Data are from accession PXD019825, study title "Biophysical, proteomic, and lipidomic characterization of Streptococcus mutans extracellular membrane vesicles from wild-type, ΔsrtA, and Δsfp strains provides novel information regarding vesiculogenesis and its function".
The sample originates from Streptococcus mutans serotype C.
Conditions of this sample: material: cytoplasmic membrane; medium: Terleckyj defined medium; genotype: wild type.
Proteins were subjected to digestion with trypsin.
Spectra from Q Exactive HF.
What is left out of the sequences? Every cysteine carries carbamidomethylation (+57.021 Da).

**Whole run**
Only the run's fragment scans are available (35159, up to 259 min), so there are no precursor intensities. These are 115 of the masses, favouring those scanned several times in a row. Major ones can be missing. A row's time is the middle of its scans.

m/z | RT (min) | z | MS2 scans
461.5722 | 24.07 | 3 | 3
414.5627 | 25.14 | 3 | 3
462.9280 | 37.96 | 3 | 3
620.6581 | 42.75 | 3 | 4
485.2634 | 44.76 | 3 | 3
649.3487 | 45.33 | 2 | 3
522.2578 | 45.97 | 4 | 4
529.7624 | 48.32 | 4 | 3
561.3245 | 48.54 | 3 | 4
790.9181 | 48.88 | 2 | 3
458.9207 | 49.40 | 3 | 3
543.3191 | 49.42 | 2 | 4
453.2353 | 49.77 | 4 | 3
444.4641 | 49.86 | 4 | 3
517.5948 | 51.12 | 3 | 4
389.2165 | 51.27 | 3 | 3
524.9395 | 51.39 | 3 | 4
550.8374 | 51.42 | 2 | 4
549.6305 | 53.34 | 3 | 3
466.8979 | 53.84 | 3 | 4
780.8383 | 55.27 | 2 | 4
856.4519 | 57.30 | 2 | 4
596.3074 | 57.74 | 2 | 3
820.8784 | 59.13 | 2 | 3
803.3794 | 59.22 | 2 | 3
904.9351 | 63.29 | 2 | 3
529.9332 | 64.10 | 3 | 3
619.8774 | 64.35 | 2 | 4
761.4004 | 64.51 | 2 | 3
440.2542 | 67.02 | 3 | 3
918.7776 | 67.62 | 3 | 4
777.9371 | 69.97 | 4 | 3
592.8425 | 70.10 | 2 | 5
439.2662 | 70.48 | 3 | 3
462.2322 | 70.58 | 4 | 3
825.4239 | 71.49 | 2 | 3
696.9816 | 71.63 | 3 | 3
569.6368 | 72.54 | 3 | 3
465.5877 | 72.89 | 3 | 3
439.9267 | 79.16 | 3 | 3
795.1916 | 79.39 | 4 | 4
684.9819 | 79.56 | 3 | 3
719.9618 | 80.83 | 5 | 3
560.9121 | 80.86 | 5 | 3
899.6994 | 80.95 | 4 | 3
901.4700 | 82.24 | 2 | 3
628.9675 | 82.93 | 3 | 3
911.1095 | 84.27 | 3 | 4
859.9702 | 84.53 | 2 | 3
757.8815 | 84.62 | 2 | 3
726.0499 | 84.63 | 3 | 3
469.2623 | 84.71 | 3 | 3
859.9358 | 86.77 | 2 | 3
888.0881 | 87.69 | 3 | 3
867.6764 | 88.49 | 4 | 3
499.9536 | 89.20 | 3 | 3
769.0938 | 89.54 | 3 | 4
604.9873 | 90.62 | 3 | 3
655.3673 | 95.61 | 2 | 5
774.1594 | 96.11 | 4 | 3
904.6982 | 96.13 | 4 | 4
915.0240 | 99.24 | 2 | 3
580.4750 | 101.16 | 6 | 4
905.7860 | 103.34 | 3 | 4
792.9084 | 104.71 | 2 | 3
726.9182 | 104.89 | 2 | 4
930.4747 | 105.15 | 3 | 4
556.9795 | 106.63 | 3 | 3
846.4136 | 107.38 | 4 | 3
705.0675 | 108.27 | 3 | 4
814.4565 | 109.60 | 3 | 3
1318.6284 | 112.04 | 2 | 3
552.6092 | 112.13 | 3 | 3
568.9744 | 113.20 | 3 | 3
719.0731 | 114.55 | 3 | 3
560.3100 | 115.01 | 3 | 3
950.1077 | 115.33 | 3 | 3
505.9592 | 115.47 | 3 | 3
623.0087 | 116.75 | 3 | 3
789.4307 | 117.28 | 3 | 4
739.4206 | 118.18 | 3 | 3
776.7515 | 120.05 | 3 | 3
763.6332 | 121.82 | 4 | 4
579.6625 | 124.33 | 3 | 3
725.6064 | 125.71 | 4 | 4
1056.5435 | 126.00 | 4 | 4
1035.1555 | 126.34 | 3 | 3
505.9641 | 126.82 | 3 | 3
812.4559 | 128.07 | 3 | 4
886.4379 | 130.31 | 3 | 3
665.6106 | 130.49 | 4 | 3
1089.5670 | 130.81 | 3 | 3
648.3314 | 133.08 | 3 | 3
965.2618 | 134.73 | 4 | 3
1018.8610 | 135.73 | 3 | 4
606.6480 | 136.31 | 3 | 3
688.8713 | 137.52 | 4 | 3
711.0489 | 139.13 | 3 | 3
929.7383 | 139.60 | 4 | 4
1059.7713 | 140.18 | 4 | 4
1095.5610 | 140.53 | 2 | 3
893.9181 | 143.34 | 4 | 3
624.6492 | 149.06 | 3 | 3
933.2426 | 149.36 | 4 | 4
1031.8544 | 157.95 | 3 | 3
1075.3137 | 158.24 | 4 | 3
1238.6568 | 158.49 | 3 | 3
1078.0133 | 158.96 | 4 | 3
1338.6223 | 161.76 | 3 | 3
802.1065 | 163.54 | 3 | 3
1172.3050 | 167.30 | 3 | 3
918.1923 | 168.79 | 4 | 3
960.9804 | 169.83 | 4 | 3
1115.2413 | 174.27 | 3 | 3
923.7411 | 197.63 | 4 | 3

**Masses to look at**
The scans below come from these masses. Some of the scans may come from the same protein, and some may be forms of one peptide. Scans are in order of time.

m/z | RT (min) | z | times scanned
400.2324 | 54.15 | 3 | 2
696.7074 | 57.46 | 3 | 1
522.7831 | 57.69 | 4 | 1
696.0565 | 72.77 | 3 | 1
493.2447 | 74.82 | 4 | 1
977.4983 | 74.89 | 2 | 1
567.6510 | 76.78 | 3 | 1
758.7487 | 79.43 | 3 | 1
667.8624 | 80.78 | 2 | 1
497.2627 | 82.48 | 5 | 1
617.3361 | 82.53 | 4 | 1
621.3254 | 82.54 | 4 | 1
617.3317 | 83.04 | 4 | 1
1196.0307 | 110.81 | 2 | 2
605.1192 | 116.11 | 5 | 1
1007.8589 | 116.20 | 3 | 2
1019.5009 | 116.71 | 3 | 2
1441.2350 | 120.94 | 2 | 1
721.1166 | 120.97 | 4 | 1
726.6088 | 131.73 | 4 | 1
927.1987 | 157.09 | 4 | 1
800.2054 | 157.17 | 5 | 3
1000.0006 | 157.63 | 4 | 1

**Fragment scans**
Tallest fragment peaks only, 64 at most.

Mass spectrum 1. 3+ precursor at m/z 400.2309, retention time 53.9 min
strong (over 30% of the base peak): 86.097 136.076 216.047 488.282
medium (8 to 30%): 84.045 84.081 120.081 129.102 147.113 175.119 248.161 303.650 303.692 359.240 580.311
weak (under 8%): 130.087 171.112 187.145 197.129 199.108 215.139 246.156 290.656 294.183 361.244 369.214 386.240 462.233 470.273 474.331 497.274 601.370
Call: PTLGQTIEIAR
ID confidence: 0.99
Also possible: none
Protein: Aldehyde-alcohol dehydrogenase (adhE, A0AAX1K2M4)
Assignments: 84.05 imm(E-H2O), 86.10 imm(L/I), 171.11 a2, 175.12 y1, 187.15 int TL-CO, 197.13 int TL-H2O, 199.11 b2, 215.14 int TL, 246.16 y2, 294.18 b3-H2O, 359.24 y3, 369.21 b4, 470.27 y4-H2O, 488.28 y4, 497.27 b5, 580.31 b6-H2O, 601.37 y5

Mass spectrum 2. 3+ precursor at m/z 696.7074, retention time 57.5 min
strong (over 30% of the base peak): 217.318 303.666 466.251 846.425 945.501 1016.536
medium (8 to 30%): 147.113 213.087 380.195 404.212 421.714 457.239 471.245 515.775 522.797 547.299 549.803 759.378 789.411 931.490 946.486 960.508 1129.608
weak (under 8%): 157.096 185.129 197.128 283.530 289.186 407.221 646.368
Call: RDFKPDTVIAVGGGSALDAAK
ID confidence: 0.99
Also possible: none
Protein: Aldehyde-alcohol dehydrogenase (adhE, A0AAX1K2M4)
Assignments: 147.11 y1, 157.10 int VG, 185.13 int IA, 213.09 int PD, 289.19 y3, 380.20 b6(2+), 404.21 y4, 421.71 b7-H2O(2+), 471.25 b8-H2O(2+), 547.30 b4, 759.38 b6, 789.41 y9, 846.43 y10, 945.50 y11, 1016.54 y12, 1129.61 y13

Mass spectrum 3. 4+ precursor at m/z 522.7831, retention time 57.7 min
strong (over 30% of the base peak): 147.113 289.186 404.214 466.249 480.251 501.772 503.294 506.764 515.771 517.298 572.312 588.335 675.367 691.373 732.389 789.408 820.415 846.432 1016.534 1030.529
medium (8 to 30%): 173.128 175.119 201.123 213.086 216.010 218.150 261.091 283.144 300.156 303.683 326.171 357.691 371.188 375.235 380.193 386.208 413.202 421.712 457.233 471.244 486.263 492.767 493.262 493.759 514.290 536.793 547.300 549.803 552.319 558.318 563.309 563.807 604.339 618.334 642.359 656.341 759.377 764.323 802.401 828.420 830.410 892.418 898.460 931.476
The same neutral mass as scan 2, in a different charge state and at about the same time. Recurring here: that scan's b6, b6(2+), y1, y3, y4, y9, y10 and y12.
Call: RDFKPDTVIAVGGGSALDAAK
ID confidence: 0.99
Also possible: none
Protein: Aldehyde-alcohol dehydrogenase (adhE, A0AAX1K2M4)
Assignments: 147.11 y1, 201.12 y2-NH3, 213.09 int PD, 218.15 y2, 289.19 y3, 300.16 int ALD, 357.69 y8-H2O(2+), 371.19 b6-H2O(2+), 380.19 b6(2+), 404.21 y4, 413.20 int PDTV, 421.71 b7-H2O(2+), 471.24 b8-H2O(2+), 480.25 b8(2+), 517.30 y5, 536.79 b9(2+), 547.30 b4, 563.31 b10-H2O(2+), 563.81 b10-H2O(2+) isotope, 572.31 b10(2+), 588.34 y6, 675.37 y7, 732.39 y8, 759.38 b6, 789.41 y9, 828.42 y10-H2O, 846.43 y10, 1016.53 y12

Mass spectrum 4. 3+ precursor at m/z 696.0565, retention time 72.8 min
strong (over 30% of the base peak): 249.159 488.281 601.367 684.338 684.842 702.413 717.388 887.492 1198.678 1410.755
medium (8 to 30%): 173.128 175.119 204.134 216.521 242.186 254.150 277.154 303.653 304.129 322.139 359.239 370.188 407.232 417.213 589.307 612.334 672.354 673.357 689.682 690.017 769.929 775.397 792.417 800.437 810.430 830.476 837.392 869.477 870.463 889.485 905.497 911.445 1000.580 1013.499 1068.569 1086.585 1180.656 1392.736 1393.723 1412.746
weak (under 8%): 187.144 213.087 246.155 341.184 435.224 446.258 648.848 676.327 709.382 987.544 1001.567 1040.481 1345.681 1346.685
Against scan 1, the neutral mass is about 887.48 Da heavier. Recurring here: that scan's y1, y2, y3, y4 and y5. Moved by the same mass: scan 1's b2 to 1086.59 (b10 here).
Call: IYGTIKPDPTLGQTIEIAR
ID confidence: 0.99
Also possible: none
Protein: Aldehyde-alcohol dehydrogenase (adhE, A0AAX1K2M4)
Assignments: 175.12 y1, 213.09 int PD, 242.19 int IK, 246.16 y2, 249.16 a2, 277.15 b2, 304.13 int YGT-H2O, 322.14 int YGT, 341.18 int KPD, 359.24 y3, 417.21 b4-H2O, 435.22 b4, 488.28 y4, 601.37 y5, 648.85 y12-NH3(2+), 702.41 y6, 769.93 y14(2+), 830.48 y7, 869.48 y8-H2O, 870.46 b8-H2O, 887.49 y8, 905.50 y17(2+), 1000.58 y9, 1068.57 b10-H2O, 1086.59 b10, 1180.66 y11-H2O, 1198.68 y11, 1392.74 y13-H2O, 1393.72 y13-NH3, 1410.76 y13

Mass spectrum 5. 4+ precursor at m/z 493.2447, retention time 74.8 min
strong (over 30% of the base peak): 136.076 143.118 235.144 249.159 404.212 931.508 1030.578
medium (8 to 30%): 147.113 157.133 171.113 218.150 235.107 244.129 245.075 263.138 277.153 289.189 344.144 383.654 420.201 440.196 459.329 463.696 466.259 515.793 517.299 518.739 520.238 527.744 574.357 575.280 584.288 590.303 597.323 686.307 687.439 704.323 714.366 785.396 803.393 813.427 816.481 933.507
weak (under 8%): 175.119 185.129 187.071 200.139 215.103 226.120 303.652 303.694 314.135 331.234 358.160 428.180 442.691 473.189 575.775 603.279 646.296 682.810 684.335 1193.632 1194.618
Call: unassigned

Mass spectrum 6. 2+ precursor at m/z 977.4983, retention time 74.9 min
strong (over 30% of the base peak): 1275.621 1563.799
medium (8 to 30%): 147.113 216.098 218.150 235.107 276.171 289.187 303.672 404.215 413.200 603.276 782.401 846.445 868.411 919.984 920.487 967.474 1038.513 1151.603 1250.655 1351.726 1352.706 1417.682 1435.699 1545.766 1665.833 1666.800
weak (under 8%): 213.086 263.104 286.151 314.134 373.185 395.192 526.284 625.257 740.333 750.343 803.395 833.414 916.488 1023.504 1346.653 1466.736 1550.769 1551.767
Call: no reliable match

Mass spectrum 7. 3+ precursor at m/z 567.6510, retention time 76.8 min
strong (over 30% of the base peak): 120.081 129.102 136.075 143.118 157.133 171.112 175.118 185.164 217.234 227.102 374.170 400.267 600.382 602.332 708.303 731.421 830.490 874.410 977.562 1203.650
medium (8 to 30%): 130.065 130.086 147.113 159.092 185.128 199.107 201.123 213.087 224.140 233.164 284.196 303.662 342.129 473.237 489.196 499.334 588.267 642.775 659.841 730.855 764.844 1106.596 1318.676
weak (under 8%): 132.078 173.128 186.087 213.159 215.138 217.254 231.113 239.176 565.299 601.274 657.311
Call: VAIVDPEFVMTVPKR
ID confidence: 0.99
Also possible: none
Protein: Aldehyde-alcohol dehydrogenase (adhE, A0AAX1K2M4)
Assignments: 120.08 imm(F), 143.12 a2, 157.13 int AI-CO, 171.11 b2, 173.13 int TV-CO, 175.12 y1, 185.13 int AI, 185.16 int IV-CO, 199.11 int PE-CO, 201.12 int TV, 213.09 int DP, 213.16 int IV, 227.10 int PE, 284.20 b3, 342.13 int DPE, 374.17 int PEF, 400.27 y3, 473.24 int PEFV, 489.20 int DPEF, 499.33 y4, 600.38 y5, 602.33 y10(2+), 659.84 y11(2+), 731.42 y6, 830.49 y7, 977.56 y8, 1106.60 y9, 1203.65 y10, 1318.68 y11

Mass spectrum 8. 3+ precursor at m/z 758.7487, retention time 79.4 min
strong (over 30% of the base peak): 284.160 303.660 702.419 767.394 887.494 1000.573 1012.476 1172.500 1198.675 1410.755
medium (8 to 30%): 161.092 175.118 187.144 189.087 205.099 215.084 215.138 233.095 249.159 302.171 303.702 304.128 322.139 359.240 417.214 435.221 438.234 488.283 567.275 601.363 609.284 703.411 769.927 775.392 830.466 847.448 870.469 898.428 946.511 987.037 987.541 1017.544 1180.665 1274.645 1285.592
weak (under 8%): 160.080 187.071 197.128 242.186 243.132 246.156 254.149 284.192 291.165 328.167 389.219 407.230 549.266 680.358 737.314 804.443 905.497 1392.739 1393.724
Compared with scan 4, this peptide measures about 188.08 Da heavier. Shared peaks include scan 4's y6, y7, y8, y9, y11, y13, y14(2+) and y17(2+). Shifted by that mass: scan 4's b10 to 1274.65 (b12 here).
Call: TSIYGTIKPDPTLGQTIEIAR
ID confidence: 0.99
Also possible: none
Protein: Aldehyde-alcohol dehydrogenase (adhE, A0AAX1K2M4)
Assignments: 161.09 a2, 175.12 y1, 187.14 int TI-CO, 189.09 b2, 197.13 int TI-H2O, 215.14 int TI, 242.19 int IK, 243.13 int IE, 246.16 y2, 284.16 b3-H2O, 302.17 b3, 304.13 int YGT-H2O, 322.14 int YGT, 359.24 y3, 407.23 y7-NH3(2+), 435.22 int IYGT, 438.23 int KPDP, 488.28 y4, 601.36 y5, 702.42 y6, 769.93 y14(2+), 830.47 y7, 847.45 b8-NH3, 870.47 y8-NH3, 887.49 y8, 905.50 y17(2+), 987.04 y18(2+), 987.54 y18(2+) isotope, 1000.57 y9, 1180.67 y11-H2O, 1198.68 y11, 1274.65 b12, 1392.74 y13-H2O, 1393.72 y13-NH3, 1410.76 y13

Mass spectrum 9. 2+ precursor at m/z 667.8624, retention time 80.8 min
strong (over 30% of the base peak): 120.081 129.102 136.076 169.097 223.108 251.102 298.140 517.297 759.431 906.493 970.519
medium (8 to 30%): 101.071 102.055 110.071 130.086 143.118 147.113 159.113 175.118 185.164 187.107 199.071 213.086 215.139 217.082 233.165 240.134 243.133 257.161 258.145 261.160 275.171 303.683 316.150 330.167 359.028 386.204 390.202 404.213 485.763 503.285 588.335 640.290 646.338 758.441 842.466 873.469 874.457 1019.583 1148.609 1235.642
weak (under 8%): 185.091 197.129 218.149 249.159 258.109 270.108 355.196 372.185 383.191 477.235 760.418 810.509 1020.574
Call: VSELFLELQ(+0.98)QK
ID confidence: 0.99
Also possible: none
Protein: Aldehyde-alcohol dehydrogenase (adhE, A0AAX1K2M4)
Assignments: 101.07 imm(Q), 102.06 imm(E), 120.08 imm(F), 129.10 y1-H2O, 130.09 y1-NH3, 147.11 y1, 159.11 a2, 169.10 b2-H2O, 187.11 b2, 257.16 y2-H2O, 258.15 y2-NH3, 275.17 y2, 298.14 b3-H2O, 316.15 b3, 330.17 int SEL, 386.20 y3-H2O, 390.20 int ELF, 404.21 y3, 477.24 int SELF, 503.29 int ELFL, 517.30 y4, 646.34 y5, 759.43 y6, 906.49 y7, 1019.58 y8, 1148.61 y9, 1235.64 y10

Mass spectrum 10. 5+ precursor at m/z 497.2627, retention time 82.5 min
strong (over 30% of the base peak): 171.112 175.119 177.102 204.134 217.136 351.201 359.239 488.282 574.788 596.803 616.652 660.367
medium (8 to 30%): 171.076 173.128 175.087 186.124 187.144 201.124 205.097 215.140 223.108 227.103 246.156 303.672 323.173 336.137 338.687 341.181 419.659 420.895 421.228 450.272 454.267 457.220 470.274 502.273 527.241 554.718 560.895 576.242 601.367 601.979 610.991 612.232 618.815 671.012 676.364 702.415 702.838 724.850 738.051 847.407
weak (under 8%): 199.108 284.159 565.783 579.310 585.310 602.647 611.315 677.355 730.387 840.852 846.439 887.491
Compared with scan 8, this peptide measures about 208.05 Da heavier. Recurring here: scan 8's y1, y2, y3, y4, y5, y6 and y8.
Call: VATSIYGTIKPDPTLGQTIEIAR with a calcium ion in place of two protons (+37.947 Da); the site is not settled
ID confidence: 0.90
Also possible: none
Protein: Aldehyde-alcohol dehydrogenase (adhE, A0AAX1K2M4)
Assignments: 171.11 b2, 175.12 y1, 246.16 y2, 341.18 b4-H2O, 359.24 y3, 454.27 b5-H2O, 470.27 y4-H2O, 488.28 y4, 601.37 y5, 616.65 y17(3+), 671.01 y18(3+), 702.42 y6, 724.85 y13(2+), 887.49 y8

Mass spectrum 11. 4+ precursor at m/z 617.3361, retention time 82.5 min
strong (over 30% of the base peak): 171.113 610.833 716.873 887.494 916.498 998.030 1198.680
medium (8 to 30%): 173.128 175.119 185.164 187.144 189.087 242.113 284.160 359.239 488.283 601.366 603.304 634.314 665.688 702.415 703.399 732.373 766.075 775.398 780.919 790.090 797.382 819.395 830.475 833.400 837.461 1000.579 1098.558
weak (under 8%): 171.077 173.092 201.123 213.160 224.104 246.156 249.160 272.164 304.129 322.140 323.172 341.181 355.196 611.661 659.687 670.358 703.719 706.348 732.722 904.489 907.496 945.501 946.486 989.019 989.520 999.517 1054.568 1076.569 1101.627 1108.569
Against scan 10, the neutral mass is about 15.96 Da lighter. Shared peaks include scan 10's b2, y1, y2, y3, y4, y5, y6 and y8. Shifted by that mass, divided by the ion's charge: that scan's y13(2+) to 716.87, y18(3+) to 665.69.
Call: VATSIYGTIKPDPTLGQTIEIAR and a sodium ion in place of a proton (+21.982 Da), position not fixed by the fragments
ID confidence: 0.90
Also possible: none
Protein: Aldehyde-alcohol dehydrogenase (adhE, A0AAX1K2M4)
Assignments: 171.08 int TS-H2O, 171.11 b2, 173.09 int AT, 173.13 int SI-CO, 175.12 y1, 189.09 int TS, 201.12 int SI, 246.16 y2, 304.13 int YGT-H2O, 322.14 int YGT, 341.18 b4-H2O, 359.24 y3, 488.28 y4, 601.37 y5, 665.69 y18(3+), 702.42 y6, 716.87 y13(2+), 766.08 y21(3+), 775.40 b8-H2O, 780.92 y14(2+), 830.48 y7, 837.46 y15(2+), 887.49 y8, 907.50 y17-H2O(2+), 916.50 y17(2+), 989.02 y18-H2O(2+), 989.52 y18-NH3(2+), 998.03 y18(2+), 1000.58 y9, 1101.63 y10, 1198.68 y11

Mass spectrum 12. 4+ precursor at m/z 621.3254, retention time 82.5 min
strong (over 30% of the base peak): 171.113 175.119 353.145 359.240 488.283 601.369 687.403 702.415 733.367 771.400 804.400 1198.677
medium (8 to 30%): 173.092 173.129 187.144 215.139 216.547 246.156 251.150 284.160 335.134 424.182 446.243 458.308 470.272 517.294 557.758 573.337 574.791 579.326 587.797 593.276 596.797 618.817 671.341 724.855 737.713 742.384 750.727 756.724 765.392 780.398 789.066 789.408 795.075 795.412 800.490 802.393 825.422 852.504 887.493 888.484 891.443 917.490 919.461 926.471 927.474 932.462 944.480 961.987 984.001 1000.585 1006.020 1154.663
The same neutral mass as scan 10, at another charge and at about the same time. Recurring here: scan 10's y1, y2, y3, y4, y5, y6, y8 and y13(2+).
Call: VATSIYGTIKPDPTLGQTIEIAR plus a calcium ion in place of two protons (+37.947 Da), site not determined
ID confidence: 0.90
Also possible: none
Protein: Aldehyde-alcohol dehydrogenase (adhE, A0AAX1K2M4)
Assignments: 171.11 b2, 173.09 int AT, 175.12 y1, 187.14 int TI-CO, 215.14 int TI, 246.16 y2, 359.24 y3, 470.27 y4-H2O, 488.28 y4, 601.37 y5, 702.42 y6, 724.86 y13(2+), 737.71 y20(3+), 771.40 y21(3+), 780.40 y14-NH3(2+), 795.08 y22(3+), 795.41 y22(3+) isotope, 887.49 y8, 888.48 b9-H2O, 932.46 b18-H2O(2+), 1000.59 y9, 1006.02 y18(2+), 1198.68 y11

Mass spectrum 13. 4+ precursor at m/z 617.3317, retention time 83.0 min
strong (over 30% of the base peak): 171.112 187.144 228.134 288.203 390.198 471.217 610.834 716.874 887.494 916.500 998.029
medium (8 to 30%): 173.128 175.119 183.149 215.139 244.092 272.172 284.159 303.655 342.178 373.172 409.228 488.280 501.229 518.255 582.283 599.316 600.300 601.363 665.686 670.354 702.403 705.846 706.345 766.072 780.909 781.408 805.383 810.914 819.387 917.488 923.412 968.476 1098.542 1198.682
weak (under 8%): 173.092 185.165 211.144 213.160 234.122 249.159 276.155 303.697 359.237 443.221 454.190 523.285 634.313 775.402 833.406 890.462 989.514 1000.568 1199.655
The same precursor as scan 11. Shared peaks include scan 11's y9, y11, y13(2+), y14(2+), y17(2+), y18(2+), y18(3+) and y21(3+).
Call: VATSIYGTIKPDPTLGQTIEIAR and a sodium ion in place of a proton (+21.982 Da), position not fixed by the fragments
ID confidence: 0.90
Also possible: none
Protein: Aldehyde-alcohol dehydrogenase (adhE, A0AAX1K2M4)
Assignments: 171.11 b2, 175.12 y1, 359.24 y3, 488.28 y4, 601.36 y5, 665.69 y18(3+), 702.40 y6, 716.87 y13(2+), 766.07 y21(3+), 775.40 b8-H2O, 780.91 y14(2+), 781.41 b15-H2O(2+), 887.49 y8, 916.50 y17(2+), 989.51 y18-NH3(2+), 998.03 y18(2+), 1000.57 y9, 1198.68 y11

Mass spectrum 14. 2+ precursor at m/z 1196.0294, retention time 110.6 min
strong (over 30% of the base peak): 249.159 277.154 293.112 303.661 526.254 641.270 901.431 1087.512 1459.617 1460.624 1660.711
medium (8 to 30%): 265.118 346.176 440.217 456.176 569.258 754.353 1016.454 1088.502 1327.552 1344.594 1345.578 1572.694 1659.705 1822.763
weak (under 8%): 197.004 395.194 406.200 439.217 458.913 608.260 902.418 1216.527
Call: YIYEYSLDQEADFLDSYEK
ID confidence: 0.99
Also possible: none
Protein: Aldehyde-alcohol dehydrogenase (adhE, A0AAX1K2M4)
Assignments: 249.16 a2, 265.12 int YE-CO, 277.15 b2, 293.11 int YE, 439.22 y3, 440.22 b3, 456.18 int YEY, 526.25 y4, 569.26 b4, 641.27 y5, 754.35 y6, 901.43 y7, 1016.45 y8, 1087.51 y9, 1216.53 y10, 1327.55 y11-NH3, 1344.59 y11, 1459.62 y12, 1460.62 y12 isotope, 1572.69 y13

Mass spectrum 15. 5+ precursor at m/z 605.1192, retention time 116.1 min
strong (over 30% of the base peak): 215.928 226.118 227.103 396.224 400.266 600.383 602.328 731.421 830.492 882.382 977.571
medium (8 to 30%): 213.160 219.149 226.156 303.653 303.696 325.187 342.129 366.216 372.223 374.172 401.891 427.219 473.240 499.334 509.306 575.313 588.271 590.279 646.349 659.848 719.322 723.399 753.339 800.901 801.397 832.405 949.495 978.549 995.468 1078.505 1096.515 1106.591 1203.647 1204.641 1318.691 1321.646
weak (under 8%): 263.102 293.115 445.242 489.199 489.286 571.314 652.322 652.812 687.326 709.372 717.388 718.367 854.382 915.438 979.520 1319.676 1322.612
Relative to scan 7, this peptide measures about 1320.63 Da heavier. The peaks in common include scan 7's y6, y7, y8, y9, y10, y10(2+), y11 and y11(2+).
Call: YPLTDYELTPQVAIVDPEFVMTVPKR
ID confidence: 0.99
Also possible: none
Protein: Aldehyde-alcohol dehydrogenase (adhE, A0AAX1K2M4)
Assignments: 213.16 int IV, 226.12 int PQ, 226.16 int PK, 227.10 int PE, 293.12 int YE, 325.19 int PQV, 342.13 int DPE, 366.22 y6(2+), 374.17 int PEF, 396.22 int PQVA, 400.27 y3, 401.89 y10(3+), 427.22 int PLTD, 473.24 int PEFV, 489.20 int DPEF, 489.29 y8(2+), 499.33 y4, 509.31 int PQVAI, 590.28 b5, 600.38 y5, 602.33 y10(2+), 659.85 y11(2+), 709.37 y12(2+), 719.32 int PLTDYE, 731.42 y6, 753.34 b6, 830.49 y7, 882.38 b7, 977.57 y8, 995.47 b8, 1078.51 b9-H2O, 1096.52 b9, 1106.59 y9, 1203.65 y10, 1204.64 y10 isotope, 1318.69 y11, 1321.65 b11

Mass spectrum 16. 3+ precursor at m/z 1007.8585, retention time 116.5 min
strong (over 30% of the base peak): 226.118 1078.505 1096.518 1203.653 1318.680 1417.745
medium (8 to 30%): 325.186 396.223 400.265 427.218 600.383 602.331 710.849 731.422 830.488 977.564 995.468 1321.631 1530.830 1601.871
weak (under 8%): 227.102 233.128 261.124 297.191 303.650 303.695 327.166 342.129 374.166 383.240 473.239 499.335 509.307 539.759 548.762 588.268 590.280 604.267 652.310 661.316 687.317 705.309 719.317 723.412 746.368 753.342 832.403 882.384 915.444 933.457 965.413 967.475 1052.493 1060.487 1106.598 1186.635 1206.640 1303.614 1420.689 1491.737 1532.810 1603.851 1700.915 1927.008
The same neutral mass as scan 15, at another charge and at about the same time. Shared peaks include that scan's y5, y6, y7, y8, y9, y10, y10(2+) and y11.
Call: YPLTDYELTPQVAIVDPEFVMTVPKR
ID confidence: 0.90
Also possible: PYLTDYELTPQVAIVDPEFVMTVPKR (prob. 0.10)
Two adjacent residues could be the other way round.
Protein: Aldehyde-alcohol dehydrogenase (adhE, A0AAX1K2M4)
Assignments (best match): 226.12 int PQ, 227.10 int PE, 233.13 a2, 261.12 b2, 325.19 int PQV, 327.17 int TPQ, 342.13 int DPE, 383.24 y3-NH3, 396.22 int PQVA, 400.27 y3, 427.22 int PLTD, 473.24 int PEFV, 499.34 y4, 509.31 int PQVAI, 590.28 b5, 600.38 y5, 602.33 y10(2+), 731.42 y6, 753.34 b6, 830.49 y7, 882.38 b7, 967.48 a8, 977.56 y8, 995.47 b8, 1078.51 b9-H2O, 1096.52 b9, 1106.60 y9, 1186.64 y10-NH3, 1203.65 y10, 1303.61 b11-H2O, 1318.68 y11, 1321.63 b11, 1417.75 y12, 1420.69 b12, 1491.74 b13, 1530.83 y13, 1601.87 y14, 1700.92 y15

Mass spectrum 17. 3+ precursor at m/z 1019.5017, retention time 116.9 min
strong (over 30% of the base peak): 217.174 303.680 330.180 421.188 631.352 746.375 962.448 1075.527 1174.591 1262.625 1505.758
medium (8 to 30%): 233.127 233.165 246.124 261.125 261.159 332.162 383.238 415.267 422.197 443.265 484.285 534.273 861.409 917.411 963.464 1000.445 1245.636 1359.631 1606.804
Call: LFCIPTTSGTGSEVTPYAVITDDFTHVK
ID confidence: 0.99
Also possible: none
Protein: Aldehyde-alcohol dehydrogenase (adhE, A0AAX1K2M4)
Assignments: 233.17 a2, 261.16 b2, 383.24 y3, 421.19 b3, 422.20 y7-H2O(2+), 484.29 y4, 534.27 b4, 631.35 y5, 746.38 y6, 861.41 y7, 962.45 y8, 1075.53 y9, 1174.59 y10, 1245.64 y11, 1505.76 y13, 1606.80 y14

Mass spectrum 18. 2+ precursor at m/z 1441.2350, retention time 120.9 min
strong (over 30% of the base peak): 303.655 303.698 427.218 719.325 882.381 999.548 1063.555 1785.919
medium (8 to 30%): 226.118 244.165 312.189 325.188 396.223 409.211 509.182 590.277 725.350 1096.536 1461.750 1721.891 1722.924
Against scan 16, this peptide measures about 140.10 Da lighter. The peaks in common include scan 16's b5, b7 and b9. Shifted by that mass: scan 16's y10 to 1063.56 (y9 here), y14 to 1461.75 (y13 here).
Call: YPLTDYELTPQVAIVDPEFVM(+15.99)TVPK
ID confidence: 0.90
Also possible: none
Protein: Aldehyde-alcohol dehydrogenase (adhE, A0AAX1K2M4)
Assignments: 244.17 y2, 312.19 int PLT, 396.22 int PQVA, 427.22 int PLTD, 509.18 int TDYE, 590.28 b5, 882.38 b7, 999.55 y9-CH4SO, 1063.56 y9, 1096.54 b9, 1461.75 y13, 1785.92 y16

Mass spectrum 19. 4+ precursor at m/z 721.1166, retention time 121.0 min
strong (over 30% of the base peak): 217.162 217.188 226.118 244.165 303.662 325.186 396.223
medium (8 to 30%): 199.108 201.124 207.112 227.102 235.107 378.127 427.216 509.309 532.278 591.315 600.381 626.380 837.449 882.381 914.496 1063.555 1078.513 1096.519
The same neutral mass as scan 18, in a different charge state and at about the same time. Recurring here: that scan's b7, b9, y2 and y9.
Call: YPLTDYELTPQVAIVDPEFVM(+15.99)TVPK
ID confidence: 0.90
Also possible: none
Protein: Aldehyde-alcohol dehydrogenase (adhE, A0AAX1K2M4)
Assignments: 244.17 y2, 325.19 int PQV, 396.22 int PQVA, 427.22 int PLTD, 509.31 int PQVAI, 532.28 y9(2+), 591.32 y5, 837.45 y7, 882.38 b7, 1063.56 y9, 1078.51 b9-H2O, 1096.52 b9

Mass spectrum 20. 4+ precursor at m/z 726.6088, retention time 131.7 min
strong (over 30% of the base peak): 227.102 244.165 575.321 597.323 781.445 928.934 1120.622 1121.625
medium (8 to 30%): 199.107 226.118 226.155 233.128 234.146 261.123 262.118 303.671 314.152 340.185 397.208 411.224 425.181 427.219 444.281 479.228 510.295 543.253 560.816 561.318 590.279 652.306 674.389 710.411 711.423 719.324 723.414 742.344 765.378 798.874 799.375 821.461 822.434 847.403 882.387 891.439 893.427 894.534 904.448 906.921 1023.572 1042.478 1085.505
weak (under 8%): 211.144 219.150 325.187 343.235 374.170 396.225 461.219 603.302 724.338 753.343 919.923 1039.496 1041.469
Call: no confident match

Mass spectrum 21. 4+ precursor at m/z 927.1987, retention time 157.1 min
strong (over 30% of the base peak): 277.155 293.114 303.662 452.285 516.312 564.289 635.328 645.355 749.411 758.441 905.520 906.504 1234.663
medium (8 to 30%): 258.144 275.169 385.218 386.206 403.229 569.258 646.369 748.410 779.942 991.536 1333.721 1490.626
Call: YIYEYSLDQEADFLDSYEKVSELFLELQQK
ID confidence: 0.90
Also possible: none
Protein: Aldehyde-alcohol dehydrogenase (adhE, A0AAX1K2M4)
Assignments: 258.14 y2-NH3, 275.17 y2, 277.16 b2, 293.11 int YE, 385.22 y3-H2O, 386.21 y3-NH3, 403.23 y3, 516.31 y4, 569.26 b4, 645.36 y5, 758.44 y6, 1234.66 y10, 1333.72 y11, 1490.63 b12

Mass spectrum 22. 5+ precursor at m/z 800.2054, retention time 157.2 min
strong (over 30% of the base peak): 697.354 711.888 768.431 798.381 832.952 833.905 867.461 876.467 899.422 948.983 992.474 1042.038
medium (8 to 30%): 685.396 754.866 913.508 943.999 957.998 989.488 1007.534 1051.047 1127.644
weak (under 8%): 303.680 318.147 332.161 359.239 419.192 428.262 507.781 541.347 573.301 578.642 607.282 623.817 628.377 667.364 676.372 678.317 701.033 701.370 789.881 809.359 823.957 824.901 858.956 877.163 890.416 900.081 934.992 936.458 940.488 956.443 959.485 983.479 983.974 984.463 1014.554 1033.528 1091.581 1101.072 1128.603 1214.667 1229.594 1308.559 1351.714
Call: RTVALSGLDTLSHALESYVSVMASDFTRPWSMEAIR
ID confidence: 0.99
Also possible: none
Protein: Aldehyde-alcohol dehydrogenase (adhE, A0AAX1K2M4)
Assignments: 318.15 int SVM, 359.24 y3, 428.26 b4, 507.78 b10(2+), 541.35 b5, 573.30 y9(2+), 623.82 y10(2+), 628.38 b6, 667.36 b13-H2O(2+), 676.37 b13(2+), 685.40 b7, 697.35 y11(2+), 701.03 b20(3+), 701.37 b20(3+) isotope, 711.89 b14(2+), 754.87 y12(2+), 768.43 b15(2+), 789.88 y13-NH3(2+), 798.38 y13(2+), 824.90 y14-H2O(2+), 832.95 b16(2+), 833.91 y14(2+), 867.46 b17-H2O(2+), 876.47 b17(2+), 890.42 y15-H2O(2+), 899.42 y15(2+), 913.51 b9, 948.98 b18-H2O(2+), 958.00 b18(2+), 983.48 y17-H2O(2+), 983.97 y17-H2O(2+) isotope, 989.49 y8, 992.47 y17(2+), 1007.53 b19(2+), 1014.55 b10, 1042.04 b20-H2O(2+), 1051.05 b20(2+), 1091.58 b21-H2O(2+), 1127.64 b11, 1214.67 b12, 1229.59 y10-NH3, 1351.71 b13

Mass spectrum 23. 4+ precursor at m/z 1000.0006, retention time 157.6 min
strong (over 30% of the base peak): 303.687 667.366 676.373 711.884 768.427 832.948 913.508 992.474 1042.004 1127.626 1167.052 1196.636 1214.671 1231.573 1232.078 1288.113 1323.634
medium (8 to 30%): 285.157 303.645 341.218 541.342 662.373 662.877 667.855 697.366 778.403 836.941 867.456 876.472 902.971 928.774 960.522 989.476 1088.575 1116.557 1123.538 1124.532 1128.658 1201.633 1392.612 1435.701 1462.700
The same neutral mass as scan 22, in a different charge state and at about the same time. Shared peaks include scan 22's b12, b13(2+), b14(2+), b15(2+), b16(2+), b17(2+), y8 and y17(2+).
Call: RTVALSGLDTLSHALESYVSVMASDFTRPWSMEAIR
ID confidence: 0.90
Also possible: none
Protein: Aldehyde-alcohol dehydrogenase (adhE, A0AAX1K2M4)
Assignments: 541.34 b5, 667.37 b13-H2O(2+), 667.86 b13-NH3(2+), 676.37 b13(2+), 711.88 b14(2+), 768.43 b15(2+), 832.95 b16(2+), 867.46 b17-H2O(2+), 876.47 b17(2+), 913.51 b9, 989.48 y8, 992.47 y17(2+), 1042.00 y18(2+), 1123.54 y19(2+), 1127.63 b11, 1167.05 y20(2+), 1201.63 b23(2+), 1214.67 b12, 1231.57 y21(2+), 1232.08 y21(2+) isotope, 1288.11 y22(2+), 1323.63 y23(2+), 1435.70 y25(2+)

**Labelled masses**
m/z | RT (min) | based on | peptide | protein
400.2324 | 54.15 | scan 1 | PTLGQTIEIAR | adhE
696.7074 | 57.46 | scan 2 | RDFKPDTVIAVGGGSALDAAK | adhE
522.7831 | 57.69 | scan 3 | RDFKPDTVIAVGGGSALDAAK | adhE
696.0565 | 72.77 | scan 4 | IYGTIKPDPTLGQTIEIAR | adhE
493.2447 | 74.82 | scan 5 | unknown | -
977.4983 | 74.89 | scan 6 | unknown | -
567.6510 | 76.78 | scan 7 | VAIVDPEFVMTVPKR | adhE
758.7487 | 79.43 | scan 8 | TSIYGTIKPDPTLGQTIEIAR | adhE
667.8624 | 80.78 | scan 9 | VSELFLELQ(+0.98)QK | adhE
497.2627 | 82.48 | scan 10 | VATSIYGTIKPDPTLGQTIEIAR plus a calcium ion in place of two protons (+37.947 Da), site not determined | adhE
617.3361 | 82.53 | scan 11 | VATSIYGTIKPDPTLGQTIEIAR with a sodium ion in place of a proton (+21.982 Da) (unlocalised) | adhE
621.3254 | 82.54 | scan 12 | VATSIYGTIKPDPTLGQTIEIAR, carrying a calcium ion in place of two protons (+37.947 Da) at an undetermined site | adhE
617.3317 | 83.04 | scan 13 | VATSIYGTIKPDPTLGQTIEIAR plus a sodium ion in place of a proton (+21.982 Da), site not determined | adhE
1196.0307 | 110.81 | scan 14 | YIYEYSLDQEADFLDSYEK | adhE
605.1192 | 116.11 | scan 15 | YPLTDYELTPQVAIVDPEFVMTVPKR | adhE
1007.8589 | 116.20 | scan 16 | YPLTDYELTPQVAIVDPEFVMTVPKR | adhE
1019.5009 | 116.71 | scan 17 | LFCIPTTSGTGSEVTPYAVITDDFTHVK | adhE
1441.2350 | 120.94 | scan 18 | YPLTDYELTPQVAIVDPEFVM(+15.99)TVPK | adhE
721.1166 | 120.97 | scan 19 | YPLTDYELTPQVAIVDPEFVM(+15.99)TVPK | adhE
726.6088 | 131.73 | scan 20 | unknown | -
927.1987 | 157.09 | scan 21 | YIYEYSLDQEADFLDSYEKVSELFLELQQK | adhE
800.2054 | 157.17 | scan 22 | RTVALSGLDTLSHALESYVSVMASDFTRPWSMEAIR | adhE
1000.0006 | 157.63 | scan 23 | RTVALSGLDTLSHALESYVSVMASDFTRPWSMEAIR | adhE

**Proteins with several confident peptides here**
- Scans 1, 2, 3, 4, 7, 8, 9, 10, 11, 12, 13, 14, 15, 16, 17, 18, 19, 21, 22 and 23: 13 peptides of Aldehyde-alcohol dehydrogenase (adhE, A0AAX1K2M4). These scans cover residues 519-541, 544-564, 568-597 and 616-704 of its 889 residues.